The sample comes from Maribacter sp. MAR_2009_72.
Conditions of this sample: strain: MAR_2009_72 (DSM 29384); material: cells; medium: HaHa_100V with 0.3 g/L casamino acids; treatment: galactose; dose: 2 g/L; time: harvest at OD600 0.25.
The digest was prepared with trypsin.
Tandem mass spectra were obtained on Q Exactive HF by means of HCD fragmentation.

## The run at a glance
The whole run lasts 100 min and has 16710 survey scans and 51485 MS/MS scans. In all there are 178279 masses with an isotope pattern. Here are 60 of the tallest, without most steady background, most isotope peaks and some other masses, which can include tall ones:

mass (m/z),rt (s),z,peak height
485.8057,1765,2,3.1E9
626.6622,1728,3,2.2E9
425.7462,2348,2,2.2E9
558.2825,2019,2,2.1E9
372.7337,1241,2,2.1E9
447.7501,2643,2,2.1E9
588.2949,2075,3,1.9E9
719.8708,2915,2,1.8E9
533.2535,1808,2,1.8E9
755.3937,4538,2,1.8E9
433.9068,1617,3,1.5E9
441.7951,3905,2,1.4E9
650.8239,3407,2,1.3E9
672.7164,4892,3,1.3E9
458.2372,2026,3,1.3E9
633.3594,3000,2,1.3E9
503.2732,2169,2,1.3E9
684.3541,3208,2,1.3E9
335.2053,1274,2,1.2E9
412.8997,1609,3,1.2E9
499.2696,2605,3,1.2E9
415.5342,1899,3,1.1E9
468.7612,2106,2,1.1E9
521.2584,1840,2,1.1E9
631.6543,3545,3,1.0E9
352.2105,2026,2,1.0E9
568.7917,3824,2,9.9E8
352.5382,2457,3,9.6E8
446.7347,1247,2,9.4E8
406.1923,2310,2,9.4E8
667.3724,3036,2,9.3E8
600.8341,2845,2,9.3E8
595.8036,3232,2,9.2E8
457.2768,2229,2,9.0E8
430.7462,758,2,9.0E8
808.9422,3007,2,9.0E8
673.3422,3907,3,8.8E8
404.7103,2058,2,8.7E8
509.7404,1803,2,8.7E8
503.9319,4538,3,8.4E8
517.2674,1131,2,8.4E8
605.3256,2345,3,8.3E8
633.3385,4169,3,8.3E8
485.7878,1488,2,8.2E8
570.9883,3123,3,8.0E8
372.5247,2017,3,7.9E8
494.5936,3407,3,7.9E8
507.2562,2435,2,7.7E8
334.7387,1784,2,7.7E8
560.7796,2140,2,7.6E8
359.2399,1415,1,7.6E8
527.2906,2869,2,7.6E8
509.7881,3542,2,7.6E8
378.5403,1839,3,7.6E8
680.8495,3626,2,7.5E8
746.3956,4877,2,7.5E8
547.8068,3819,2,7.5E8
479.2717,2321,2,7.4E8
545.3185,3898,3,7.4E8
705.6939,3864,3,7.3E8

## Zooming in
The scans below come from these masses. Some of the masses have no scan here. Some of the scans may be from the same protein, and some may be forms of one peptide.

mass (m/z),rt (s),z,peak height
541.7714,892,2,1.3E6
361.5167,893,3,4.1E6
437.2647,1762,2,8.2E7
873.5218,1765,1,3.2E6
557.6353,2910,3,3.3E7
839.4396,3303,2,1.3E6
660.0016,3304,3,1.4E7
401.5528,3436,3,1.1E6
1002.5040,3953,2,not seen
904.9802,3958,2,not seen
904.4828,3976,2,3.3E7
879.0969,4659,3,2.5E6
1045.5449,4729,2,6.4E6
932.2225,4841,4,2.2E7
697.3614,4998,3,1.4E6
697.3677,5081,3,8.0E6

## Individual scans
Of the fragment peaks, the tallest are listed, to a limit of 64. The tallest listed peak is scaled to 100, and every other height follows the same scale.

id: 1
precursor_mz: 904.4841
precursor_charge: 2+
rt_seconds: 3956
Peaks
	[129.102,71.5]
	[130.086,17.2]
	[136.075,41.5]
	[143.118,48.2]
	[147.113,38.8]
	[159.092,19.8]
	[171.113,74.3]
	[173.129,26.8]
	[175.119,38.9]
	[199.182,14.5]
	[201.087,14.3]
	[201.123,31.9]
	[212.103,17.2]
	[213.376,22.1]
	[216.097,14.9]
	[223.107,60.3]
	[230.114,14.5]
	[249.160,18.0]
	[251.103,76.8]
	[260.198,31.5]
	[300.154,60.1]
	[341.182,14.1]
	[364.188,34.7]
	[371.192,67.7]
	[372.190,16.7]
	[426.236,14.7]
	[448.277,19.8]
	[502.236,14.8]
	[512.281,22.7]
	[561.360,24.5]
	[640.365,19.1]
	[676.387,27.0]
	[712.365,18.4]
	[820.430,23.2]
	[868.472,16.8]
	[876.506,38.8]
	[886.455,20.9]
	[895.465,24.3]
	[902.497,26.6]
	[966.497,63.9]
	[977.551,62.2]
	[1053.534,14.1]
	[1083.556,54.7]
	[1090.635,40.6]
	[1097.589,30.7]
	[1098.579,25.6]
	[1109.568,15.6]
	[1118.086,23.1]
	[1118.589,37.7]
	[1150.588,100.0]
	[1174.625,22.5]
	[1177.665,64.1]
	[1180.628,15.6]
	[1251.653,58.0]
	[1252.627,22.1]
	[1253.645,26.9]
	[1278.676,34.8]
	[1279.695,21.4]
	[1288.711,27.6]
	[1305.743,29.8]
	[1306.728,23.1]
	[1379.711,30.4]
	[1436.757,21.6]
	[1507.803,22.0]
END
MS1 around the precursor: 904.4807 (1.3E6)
ID: AVEAMQSLTSIDLSTIK selected as M+1 (99%)
Assigned peaks: 171.113 [b2] | 129.102 [y1-H2O] | 371.192 [b4] | 1177.665 [y11] | 977.551 [y9] | 300.154 [b3] | 143.118 [a2] | 1090.635 [y10] | 147.113 [y1] | 876.506 [y8] | 260.198 [y2] | 1288.711 [y12-NH3] | 676.387 [y6] | 561.360 [y5] | 895.465 [parent-NH3++] | 1507.803 [y14] | 1436.757 [y13] | 448.277 [y4] | 130.086 [y1-NH3] | 502.236 [b5]

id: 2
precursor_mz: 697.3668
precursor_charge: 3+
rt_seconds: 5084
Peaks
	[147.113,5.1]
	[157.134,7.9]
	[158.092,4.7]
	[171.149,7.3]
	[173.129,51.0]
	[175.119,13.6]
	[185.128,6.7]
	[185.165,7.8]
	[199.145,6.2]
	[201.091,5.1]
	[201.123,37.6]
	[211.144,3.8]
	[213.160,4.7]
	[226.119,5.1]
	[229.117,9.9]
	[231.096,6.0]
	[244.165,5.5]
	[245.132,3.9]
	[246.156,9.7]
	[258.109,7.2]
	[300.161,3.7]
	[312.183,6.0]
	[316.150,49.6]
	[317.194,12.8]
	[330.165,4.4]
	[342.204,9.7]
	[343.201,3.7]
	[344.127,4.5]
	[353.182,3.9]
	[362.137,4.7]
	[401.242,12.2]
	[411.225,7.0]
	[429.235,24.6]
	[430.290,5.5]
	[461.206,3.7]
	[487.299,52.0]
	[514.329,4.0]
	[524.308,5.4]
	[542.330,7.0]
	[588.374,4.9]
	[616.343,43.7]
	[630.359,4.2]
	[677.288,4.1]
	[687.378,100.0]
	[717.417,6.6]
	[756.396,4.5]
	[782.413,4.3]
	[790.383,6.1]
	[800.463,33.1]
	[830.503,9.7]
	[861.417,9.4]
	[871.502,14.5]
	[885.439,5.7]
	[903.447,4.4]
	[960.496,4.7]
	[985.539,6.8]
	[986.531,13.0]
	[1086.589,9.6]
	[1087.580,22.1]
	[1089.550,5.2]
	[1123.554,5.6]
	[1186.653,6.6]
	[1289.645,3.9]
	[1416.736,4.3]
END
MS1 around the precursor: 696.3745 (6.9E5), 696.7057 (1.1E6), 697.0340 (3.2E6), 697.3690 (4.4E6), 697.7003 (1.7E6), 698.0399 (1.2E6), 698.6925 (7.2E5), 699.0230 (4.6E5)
ID: EGAIAIAPIMYVALSYDHR (90%)
Assigned peaks: 175.119 [y1] | 861.417 [y7] | 258.109 [b3] | 790.383 [y6] | 312.183 [y2] | 1123.554 [y9] | 960.496 [y8] | 158.092 [y1-NH3] | 677.288 [y5] | 353.182 [b4-H2O]
Probable second peptide in the scan: SIDIIMTEVTNAIAEGLAAR/3 at m/z 696.70, with 201.123 [b2] | 246.156 [y2] | 316.150 [b3] | 317.194 [y3] | 429.235 [b4] | 487.299 [y5] | 616.343 [y6] | 687.378 [y7] | 800.463 [y8] | 871.502 [y9] | 903.447 [b8] | 985.539 [y10] | 1086.589 [y11]

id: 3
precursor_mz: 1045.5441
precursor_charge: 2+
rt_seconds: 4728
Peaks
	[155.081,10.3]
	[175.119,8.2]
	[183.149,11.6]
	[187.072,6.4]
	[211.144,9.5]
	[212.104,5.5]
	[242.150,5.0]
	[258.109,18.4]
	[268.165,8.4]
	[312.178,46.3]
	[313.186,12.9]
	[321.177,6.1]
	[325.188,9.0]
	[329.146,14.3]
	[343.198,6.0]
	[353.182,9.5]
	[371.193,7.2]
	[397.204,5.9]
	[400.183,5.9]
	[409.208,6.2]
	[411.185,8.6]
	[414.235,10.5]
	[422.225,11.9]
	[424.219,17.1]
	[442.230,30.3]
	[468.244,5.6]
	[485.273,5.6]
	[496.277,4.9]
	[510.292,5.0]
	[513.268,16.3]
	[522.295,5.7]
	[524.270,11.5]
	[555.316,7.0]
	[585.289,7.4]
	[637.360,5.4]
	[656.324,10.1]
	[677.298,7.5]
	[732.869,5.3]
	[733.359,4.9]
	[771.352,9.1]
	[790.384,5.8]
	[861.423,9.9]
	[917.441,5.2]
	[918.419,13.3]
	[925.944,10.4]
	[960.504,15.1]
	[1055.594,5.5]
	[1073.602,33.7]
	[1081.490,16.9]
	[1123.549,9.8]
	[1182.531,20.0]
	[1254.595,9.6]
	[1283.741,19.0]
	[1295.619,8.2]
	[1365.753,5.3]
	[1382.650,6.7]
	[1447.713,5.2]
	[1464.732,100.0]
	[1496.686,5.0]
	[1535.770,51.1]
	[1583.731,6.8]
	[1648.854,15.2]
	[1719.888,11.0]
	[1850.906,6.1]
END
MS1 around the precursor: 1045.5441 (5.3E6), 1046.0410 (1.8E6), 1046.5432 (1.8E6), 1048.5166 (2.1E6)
The same neutral mass as scan 2, at another charge, but 6 min earlier. The peaks in common include scan 2's b3, y1, y2, y5, y6, y7 and y9.
ID: EGAIAIAPIMYVALSYDHR (99%)
Assigned peaks: 1464.732 [y12] | 1535.770 [y13] | 312.178 [y2] | 442.230 [b5] | 258.109 [b3] | 424.219 [b5-H2O] | 1648.854 [y14] | 313.186 [int(GAIA)] | 183.149 [int(PI-CO)] | 1719.888 [y15] | 414.235 [a5] | 861.423 [y7] | 1123.549 [y9] | 1254.595 [y10] | 353.182 [b4-H2O] | 211.144 [int(PI)] | 175.119 [y1] | 677.298 [y5] | 371.193 [b4] | 555.316 [b6] | 187.072 [b2] | 343.198 [a4] | 790.384 [y6] | 732.869 [y12++] | 1447.713 [y12-NH3] | 242.150 [int(GAI)]

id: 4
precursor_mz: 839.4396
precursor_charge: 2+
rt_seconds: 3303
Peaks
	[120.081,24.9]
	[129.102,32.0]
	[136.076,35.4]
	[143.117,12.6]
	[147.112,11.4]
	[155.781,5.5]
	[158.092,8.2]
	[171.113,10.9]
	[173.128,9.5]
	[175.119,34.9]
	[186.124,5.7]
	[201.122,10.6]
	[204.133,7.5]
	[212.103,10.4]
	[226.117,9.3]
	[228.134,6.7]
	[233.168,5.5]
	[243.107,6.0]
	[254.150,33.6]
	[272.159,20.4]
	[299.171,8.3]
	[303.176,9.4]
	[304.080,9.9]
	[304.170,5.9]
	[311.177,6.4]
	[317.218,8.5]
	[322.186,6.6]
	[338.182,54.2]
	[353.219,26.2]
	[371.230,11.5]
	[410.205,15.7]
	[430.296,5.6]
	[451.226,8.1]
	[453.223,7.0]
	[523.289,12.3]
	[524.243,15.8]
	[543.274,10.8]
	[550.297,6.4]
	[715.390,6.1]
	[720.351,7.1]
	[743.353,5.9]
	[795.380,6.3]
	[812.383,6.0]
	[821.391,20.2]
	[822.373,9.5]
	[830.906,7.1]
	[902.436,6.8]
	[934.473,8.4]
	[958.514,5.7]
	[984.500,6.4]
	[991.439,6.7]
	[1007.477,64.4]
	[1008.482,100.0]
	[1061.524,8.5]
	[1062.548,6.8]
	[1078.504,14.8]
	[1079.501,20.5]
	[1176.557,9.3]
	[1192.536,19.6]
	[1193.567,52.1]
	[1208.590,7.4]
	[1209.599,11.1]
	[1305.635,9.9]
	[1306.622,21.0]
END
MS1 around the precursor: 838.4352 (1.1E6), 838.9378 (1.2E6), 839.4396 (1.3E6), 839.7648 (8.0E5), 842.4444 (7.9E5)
ID: GITVLNAPGTIDADYR selected as M+2 (99%)
Assigned peaks: 1008.482 [y9 isotope] | 1007.477 [y9] | 338.182 [y2] | 136.076 [imm(Y)] | 175.119 [y1] | 254.150 [b3-H2O] | 353.219 [b4-H2O] | 1079.501 [y10 isotope] | 272.159 [b3] | 1192.536 [y11] | 524.243 [y4] | 1078.504 [y10] | 143.117 [a2] | 371.230 [b4] | 171.113 [b2] | 1305.635 [y12] | 226.117 [int(APG)] | 299.171 [int(LNA)] | 158.092 [y1-NH3]

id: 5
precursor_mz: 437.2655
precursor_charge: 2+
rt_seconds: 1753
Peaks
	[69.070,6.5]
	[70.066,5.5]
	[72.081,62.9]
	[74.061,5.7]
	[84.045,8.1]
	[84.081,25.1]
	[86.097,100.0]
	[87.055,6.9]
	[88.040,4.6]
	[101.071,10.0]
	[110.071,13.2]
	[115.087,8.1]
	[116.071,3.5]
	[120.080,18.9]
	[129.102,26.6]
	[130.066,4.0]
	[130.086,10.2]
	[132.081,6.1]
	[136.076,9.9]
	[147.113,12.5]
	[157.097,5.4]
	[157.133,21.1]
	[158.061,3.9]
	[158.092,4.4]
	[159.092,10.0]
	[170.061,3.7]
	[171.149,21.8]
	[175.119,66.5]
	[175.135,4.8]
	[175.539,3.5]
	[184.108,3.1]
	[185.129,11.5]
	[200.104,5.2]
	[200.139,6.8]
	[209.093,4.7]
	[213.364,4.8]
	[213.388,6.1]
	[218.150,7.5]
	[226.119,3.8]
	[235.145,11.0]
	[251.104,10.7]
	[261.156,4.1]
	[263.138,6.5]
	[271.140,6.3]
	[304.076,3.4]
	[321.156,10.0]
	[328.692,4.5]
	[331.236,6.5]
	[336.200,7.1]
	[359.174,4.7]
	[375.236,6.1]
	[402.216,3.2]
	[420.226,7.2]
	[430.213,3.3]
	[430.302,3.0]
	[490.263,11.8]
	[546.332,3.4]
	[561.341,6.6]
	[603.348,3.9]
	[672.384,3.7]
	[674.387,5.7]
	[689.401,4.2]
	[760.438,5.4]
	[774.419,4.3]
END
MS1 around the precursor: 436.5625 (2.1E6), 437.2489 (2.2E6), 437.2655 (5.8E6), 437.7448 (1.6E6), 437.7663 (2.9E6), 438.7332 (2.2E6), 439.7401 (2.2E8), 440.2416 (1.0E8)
ID: IAQMVIAK (99%)
Assigned peaks: 86.097 [imm(L/I)] | 72.081 [imm(V)] | 129.102 [y1-H2O] | 84.081 [imm(K-NH3)] | 157.133 [a2] | 147.113 [y1] | 185.129 [b2] | 130.086 [y1-NH3] | 101.071 [imm(Q)] | 84.045 [imm(Q-NH3)] | 218.150 [y2] | 200.139 [y2-H2O] | 561.341 [y5] | 331.236 [y3] | 760.438 [y7] | 359.174 [int(QMV)] | 689.401 [y6] | 672.384 [y6-NH3] | 430.213 [int(AQMV)] | 430.302 [y4]

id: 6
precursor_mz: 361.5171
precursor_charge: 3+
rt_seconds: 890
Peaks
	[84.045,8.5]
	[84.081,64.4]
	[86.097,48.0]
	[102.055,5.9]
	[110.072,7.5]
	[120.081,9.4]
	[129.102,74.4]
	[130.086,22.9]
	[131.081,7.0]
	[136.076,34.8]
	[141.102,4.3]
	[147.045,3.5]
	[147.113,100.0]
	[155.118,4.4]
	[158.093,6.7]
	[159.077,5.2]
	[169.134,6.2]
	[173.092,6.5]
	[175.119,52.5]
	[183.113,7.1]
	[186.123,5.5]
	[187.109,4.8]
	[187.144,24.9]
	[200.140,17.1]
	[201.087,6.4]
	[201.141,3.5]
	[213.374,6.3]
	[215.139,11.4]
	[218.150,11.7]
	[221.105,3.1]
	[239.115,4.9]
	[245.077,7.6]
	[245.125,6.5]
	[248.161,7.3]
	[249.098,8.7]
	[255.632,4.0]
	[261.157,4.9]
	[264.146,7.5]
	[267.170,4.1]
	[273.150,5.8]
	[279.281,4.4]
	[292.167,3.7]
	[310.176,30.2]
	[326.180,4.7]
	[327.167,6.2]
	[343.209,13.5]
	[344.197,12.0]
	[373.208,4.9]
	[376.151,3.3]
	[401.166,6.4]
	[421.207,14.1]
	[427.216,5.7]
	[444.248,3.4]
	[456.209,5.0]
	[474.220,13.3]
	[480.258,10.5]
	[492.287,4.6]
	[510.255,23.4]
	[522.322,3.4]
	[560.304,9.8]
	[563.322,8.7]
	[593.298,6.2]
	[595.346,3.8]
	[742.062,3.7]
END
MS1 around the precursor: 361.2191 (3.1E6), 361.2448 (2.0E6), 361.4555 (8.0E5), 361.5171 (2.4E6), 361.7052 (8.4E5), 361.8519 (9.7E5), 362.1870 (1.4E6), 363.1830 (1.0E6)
ID: TKDEVAEYK (90%)
Assigned peaks: 147.113 [y1] | 129.102 [y1-H2O] | 84.081 [imm(K-NH3)] | 136.076 [imm(Y)] | 310.176 [y2] | 510.255 [y4] | 130.086 [y1-NH3] | 421.207 [y3-H2O] | 474.220 [b4] | 84.045 [imm(E-H2O)] | 173.092 [b3++] | 327.167 [b3-H2O] | 102.055 [imm(E)] | 456.209 [b4-H2O] | 255.632 [y4++] | 292.167 [y2-H2O]

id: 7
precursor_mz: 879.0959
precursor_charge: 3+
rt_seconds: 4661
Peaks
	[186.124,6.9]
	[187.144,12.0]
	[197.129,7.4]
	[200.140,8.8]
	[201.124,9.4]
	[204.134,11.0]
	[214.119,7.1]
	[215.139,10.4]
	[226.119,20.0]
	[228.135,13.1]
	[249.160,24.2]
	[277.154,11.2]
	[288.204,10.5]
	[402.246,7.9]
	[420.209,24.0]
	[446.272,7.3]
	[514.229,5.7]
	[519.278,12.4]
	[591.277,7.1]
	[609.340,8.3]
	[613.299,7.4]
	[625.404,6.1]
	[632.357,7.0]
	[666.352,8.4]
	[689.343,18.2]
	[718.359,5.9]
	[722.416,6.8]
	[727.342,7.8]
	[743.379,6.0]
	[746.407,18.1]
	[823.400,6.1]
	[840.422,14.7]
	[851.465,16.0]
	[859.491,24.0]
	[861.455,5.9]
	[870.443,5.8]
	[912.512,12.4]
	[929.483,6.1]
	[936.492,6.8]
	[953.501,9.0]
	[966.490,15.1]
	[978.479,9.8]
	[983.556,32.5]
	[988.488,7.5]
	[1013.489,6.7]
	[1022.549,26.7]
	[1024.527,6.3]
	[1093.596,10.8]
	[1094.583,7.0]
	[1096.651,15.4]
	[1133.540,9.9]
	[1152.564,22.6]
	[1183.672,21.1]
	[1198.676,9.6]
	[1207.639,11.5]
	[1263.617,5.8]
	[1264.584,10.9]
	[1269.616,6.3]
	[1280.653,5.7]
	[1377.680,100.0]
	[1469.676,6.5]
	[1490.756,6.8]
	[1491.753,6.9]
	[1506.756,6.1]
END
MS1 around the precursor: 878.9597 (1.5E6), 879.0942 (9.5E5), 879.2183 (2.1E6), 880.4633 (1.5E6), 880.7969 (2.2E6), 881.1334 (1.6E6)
ID: IYGEQGKIEDMYNAYLNLVSEGK selected as M+1 (98%)
Assigned peaks: 1022.549 [y9] | 249.160 [a2] | 420.209 [y4] | 859.491 [y8] | 746.407 [y7] | 519.278 [y5] | 1207.639 [y11] | 277.154 [b2] | 204.134 [y2] | 1264.584 [b11] | 1093.596 [y10] | 1133.540 [b10] | 591.277 [b5] | 632.357 [y6] | 186.124 [y2-H2O] | 1013.489 [y18-H2O++]

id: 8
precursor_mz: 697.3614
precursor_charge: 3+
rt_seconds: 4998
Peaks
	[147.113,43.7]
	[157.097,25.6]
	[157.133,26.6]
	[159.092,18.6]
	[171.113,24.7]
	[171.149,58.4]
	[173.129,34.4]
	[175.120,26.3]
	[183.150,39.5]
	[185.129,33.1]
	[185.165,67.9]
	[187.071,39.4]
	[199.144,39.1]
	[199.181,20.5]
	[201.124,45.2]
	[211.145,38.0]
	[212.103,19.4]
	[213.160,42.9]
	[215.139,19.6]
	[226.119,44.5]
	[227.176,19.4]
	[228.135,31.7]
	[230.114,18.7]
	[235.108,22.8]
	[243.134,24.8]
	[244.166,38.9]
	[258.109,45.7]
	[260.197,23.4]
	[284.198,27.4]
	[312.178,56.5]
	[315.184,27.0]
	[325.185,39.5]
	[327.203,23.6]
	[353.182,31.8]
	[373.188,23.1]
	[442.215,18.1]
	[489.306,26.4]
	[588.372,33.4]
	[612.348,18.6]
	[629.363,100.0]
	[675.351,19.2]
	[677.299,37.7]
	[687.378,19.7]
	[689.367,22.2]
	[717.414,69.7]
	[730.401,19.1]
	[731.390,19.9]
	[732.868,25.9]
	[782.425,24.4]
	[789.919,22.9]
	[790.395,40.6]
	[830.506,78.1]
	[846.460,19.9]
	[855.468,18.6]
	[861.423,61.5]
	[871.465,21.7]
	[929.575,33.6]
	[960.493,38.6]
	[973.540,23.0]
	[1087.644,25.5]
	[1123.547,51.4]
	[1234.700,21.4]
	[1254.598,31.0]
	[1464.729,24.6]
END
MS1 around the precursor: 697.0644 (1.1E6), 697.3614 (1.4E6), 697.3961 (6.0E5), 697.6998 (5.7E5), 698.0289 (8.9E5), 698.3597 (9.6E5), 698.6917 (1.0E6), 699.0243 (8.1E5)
Same neutral mass as scan 3, at another charge, but 5 min later. Shared peaks include that scan's y2, y5, y6, y7, y9, y10, y12 and y12++.
ID: EGAIAIAPIMYVALSYDHR (99%)
Assigned peaks: 861.423 [y7] | 312.178 [y2] | 1123.547 [y9] | 258.109 [b3] | 790.395 [y6] | 187.071 [b2] | 960.493 [y8] | 677.299 [y5] | 353.182 [b4-H2O] | 1254.598 [y10] | 284.198 [int(VAL)] | 175.120 [y1] | 732.868 [y12++] | 1464.729 [y12] | 675.351 [int(PIMYVA)] | 230.114 [a3]
Probable second peptide in the scan: VVAGVGFPQFSAVLEVSAAIK/3 at m/z 697.06, with 147.113 [y1] | 199.144 [b2] | 260.197 [y2] | 327.203 [b4] | 489.306 [y5] | 588.372 [y6] | 717.414 [y7] | 855.468 [b9] | 1087.644 [y11] | 1234.700 [y12]

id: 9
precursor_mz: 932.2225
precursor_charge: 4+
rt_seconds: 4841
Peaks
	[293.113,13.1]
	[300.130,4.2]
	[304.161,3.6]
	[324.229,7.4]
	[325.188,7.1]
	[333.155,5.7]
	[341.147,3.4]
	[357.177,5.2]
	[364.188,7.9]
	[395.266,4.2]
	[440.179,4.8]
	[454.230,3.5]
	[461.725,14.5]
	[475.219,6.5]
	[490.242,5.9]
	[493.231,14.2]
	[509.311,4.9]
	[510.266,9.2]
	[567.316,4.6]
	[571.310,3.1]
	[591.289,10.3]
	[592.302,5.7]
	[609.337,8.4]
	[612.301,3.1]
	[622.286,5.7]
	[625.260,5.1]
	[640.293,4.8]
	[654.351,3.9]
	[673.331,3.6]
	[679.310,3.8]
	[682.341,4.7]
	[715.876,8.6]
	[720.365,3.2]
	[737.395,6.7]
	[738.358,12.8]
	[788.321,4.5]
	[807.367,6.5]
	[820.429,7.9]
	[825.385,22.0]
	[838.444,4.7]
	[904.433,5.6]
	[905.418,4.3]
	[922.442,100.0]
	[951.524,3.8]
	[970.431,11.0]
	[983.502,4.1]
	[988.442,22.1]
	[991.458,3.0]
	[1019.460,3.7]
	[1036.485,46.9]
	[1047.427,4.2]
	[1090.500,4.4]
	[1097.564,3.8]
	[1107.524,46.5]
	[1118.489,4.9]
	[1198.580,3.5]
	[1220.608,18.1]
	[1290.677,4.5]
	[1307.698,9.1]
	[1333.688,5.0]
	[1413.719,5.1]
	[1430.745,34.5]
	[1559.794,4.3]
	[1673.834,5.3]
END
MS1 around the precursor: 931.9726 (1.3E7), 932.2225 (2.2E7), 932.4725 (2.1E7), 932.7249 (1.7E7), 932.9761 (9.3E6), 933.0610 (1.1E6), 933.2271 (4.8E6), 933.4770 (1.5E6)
ID: unidentified

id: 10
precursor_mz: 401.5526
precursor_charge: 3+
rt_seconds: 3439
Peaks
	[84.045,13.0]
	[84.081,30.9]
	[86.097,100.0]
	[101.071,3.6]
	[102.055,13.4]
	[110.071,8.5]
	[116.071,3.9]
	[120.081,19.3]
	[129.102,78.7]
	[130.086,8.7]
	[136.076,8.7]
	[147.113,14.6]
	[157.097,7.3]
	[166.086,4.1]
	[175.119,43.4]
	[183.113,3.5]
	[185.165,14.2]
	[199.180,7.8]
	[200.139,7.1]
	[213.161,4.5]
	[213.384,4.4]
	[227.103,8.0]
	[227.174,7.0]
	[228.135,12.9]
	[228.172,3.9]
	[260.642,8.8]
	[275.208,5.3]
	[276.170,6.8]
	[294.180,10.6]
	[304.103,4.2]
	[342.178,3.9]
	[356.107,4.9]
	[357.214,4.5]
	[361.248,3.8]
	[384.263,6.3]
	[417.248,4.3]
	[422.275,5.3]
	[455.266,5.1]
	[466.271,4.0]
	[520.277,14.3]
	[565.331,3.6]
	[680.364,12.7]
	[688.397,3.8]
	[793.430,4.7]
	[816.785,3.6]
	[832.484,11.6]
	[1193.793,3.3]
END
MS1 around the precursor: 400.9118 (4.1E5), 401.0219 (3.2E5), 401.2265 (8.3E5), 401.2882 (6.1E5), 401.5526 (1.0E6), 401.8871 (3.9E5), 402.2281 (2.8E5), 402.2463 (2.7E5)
ID: NLNIEVPEFK (85%); or NLNLEVPEFK (15%)
Assigned peaks (best match): 86.097 [imm(L/I)] | 129.102 [y1-H2O] | 84.081 [imm(K-NH3)] | 120.081 [imm(F)] | 147.113 [y1] | 520.277 [y4] | 102.055 [imm(E)] | 84.045 [imm(E-H2O)] | 228.135 [b2] | 294.180 [y2] | 260.642 [y4++] | 130.086 [y1-NH3] | 200.139 [a2] | 276.170 [y2-H2O] | 455.266 [b4] | 342.178 [b3]

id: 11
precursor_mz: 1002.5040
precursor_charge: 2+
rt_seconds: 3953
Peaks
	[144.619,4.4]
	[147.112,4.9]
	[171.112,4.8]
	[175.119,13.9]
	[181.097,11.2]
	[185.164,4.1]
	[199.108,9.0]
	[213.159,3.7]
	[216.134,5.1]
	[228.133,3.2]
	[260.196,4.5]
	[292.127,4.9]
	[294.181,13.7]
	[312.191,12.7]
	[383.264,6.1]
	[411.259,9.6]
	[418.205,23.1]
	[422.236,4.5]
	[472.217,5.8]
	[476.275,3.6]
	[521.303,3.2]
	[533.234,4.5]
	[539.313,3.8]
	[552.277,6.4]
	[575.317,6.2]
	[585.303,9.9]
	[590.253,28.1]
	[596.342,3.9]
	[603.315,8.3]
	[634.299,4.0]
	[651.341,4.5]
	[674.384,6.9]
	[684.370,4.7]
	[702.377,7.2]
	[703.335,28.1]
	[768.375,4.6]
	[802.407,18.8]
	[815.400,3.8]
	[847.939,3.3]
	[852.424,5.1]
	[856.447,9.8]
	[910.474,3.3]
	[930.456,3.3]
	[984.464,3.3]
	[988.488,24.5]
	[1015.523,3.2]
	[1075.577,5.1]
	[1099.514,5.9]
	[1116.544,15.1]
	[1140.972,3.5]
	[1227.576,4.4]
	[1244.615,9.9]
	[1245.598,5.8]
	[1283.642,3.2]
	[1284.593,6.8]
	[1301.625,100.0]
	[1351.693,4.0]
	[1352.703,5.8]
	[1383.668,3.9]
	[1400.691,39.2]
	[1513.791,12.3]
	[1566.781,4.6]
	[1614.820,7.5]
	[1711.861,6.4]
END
ID: AGYPTLVGQQWVLGDQDR selected as M+1 (99%)
Assigned peaks: 1301.625 [y11] | 1400.691 [y12] | 703.335 [y6] | 590.253 [y5] | 988.488 [y8] | 418.205 [y3] | 802.407 [y7] | 1116.544 [y9] | 175.119 [y1] | 294.181 [int(PTL-H2O)] | 312.191 [int(PTL)] | 1513.791 [y13] | 181.097 [int(PT-H2O)] | 1244.615 [y10] | 585.303 [b6-H2O] | 856.447 [y15++] | 411.259 [int(PTLV)] | 199.108 [int(PT)] | 603.315 [b6] | 1614.820 [y14] | 702.377 [b7] | 674.384 [a7] | 1284.593 [y11-NH3] | 1711.861 [y15] | 575.317 [a6] | 1099.514 [y9-NH3] | 472.217 [b5-H2O] | 292.127 [b3] | 171.112 [int(LG)] | 684.370 [b7-H2O] | 533.234 [y4] | 1227.576 [y10-NH3] | 185.164 [int(LV-CO)] | 1383.668 [y12-NH3] | 596.342 [int(PTLVGQ)] | 213.159 [int(LV)] | 847.939 [y15-NH3++] | 1015.523 [b10] | 1283.642 [b12-NH3]

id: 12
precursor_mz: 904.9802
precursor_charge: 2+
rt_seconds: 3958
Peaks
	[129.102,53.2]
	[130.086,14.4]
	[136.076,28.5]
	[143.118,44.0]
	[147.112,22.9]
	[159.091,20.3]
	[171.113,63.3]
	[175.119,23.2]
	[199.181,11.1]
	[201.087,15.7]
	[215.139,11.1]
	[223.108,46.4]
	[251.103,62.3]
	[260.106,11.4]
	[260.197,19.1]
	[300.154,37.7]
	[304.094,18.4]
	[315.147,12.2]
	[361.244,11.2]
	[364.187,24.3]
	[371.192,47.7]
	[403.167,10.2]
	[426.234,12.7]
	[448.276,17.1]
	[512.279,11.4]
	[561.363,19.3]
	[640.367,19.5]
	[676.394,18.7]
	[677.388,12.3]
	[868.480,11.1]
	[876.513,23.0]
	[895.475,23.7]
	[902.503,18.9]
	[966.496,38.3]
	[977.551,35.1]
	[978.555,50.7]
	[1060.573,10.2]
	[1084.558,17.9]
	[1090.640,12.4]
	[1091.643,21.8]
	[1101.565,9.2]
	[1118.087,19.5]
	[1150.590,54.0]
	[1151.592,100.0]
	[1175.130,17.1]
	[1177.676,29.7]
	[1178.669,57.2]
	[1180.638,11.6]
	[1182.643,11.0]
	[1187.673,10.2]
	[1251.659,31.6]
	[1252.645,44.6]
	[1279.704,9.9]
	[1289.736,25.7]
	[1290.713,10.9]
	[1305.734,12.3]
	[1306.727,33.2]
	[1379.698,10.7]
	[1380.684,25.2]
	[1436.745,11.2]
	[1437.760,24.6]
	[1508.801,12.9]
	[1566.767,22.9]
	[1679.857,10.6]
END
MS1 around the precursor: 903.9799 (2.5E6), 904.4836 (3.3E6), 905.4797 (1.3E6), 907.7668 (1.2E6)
ID: AVEAMQSLTSIDLSTIK selected as M+2 (80%); or AVEAMQ[Deamidated]SLTSIDLSTIK selected as M+1 (20%)
Assigned peaks (best match): 171.113 [b2] | 1178.669 [y11 isotope] | 129.102 [y1-H2O] | 978.555 [y9 isotope] | 371.192 [b4] | 143.118 [a2] | 300.154 [b3] | 977.551 [y9] | 1306.727 [y12 isotope] | 1177.676 [y11] | 1437.760 [y13 isotope] | 895.475 [parent-NH3++] | 876.513 [y8] | 147.112 [y1] | 1091.643 [y10 isotope] | 561.363 [y5] | 260.197 [y2] | 676.394 [y6] | 448.276 [y4] | 130.086 [y1-NH3] | 1090.640 [y10] | 1305.734 [y12] | 361.244 [y3] | 1436.745 [y13]

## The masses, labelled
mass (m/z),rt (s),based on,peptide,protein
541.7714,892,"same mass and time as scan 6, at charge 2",TKDEVAEYK,-
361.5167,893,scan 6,TKDEVAEYK,-
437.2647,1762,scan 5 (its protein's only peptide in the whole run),IAQMVIAK,dut (rests on one peptide)
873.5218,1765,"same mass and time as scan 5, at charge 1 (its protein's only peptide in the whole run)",IAQMVIAK,dut (rests on one peptide)
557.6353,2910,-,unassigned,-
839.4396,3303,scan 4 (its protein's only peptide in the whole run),GITVLNAPGTIDADYR selected as M+2,dut (rests on one peptide)
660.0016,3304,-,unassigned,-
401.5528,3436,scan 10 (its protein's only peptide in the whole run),NLNIEVPEFK,"6-carboxy-5,6,7,8-tetrahydropterin synthase (A0ABU7IWY1) (rests on one peptide)"
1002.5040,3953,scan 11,AGYPTLVGQQWVLGDQDR selected as M+1,-
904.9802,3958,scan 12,AVEAMQSLTSIDLSTIK selected as M+2 (uncertain),-
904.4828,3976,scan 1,AVEAMQSLTSIDLSTIK selected as M+1,-
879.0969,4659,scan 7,IYGEQGKIEDMYNAYLNLVSEGK selected as M+1,-
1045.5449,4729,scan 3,EGAIAIAPIMYVALSYDHR,-
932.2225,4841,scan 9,unassigned,-
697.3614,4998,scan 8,EGAIAIAPIMYVALSYDHR,-
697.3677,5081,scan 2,EGAIAIAPIMYVALSYDHR,-

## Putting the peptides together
- Scans 4 and 5: 2 peptides of Deoxyuridine 5'-triphosphate nucleotidohydrolase (dut, A0ABY0UWU4, Maribacter dokdonensis). These scans cover residues 71-86 and 109-116 of its 144 residues.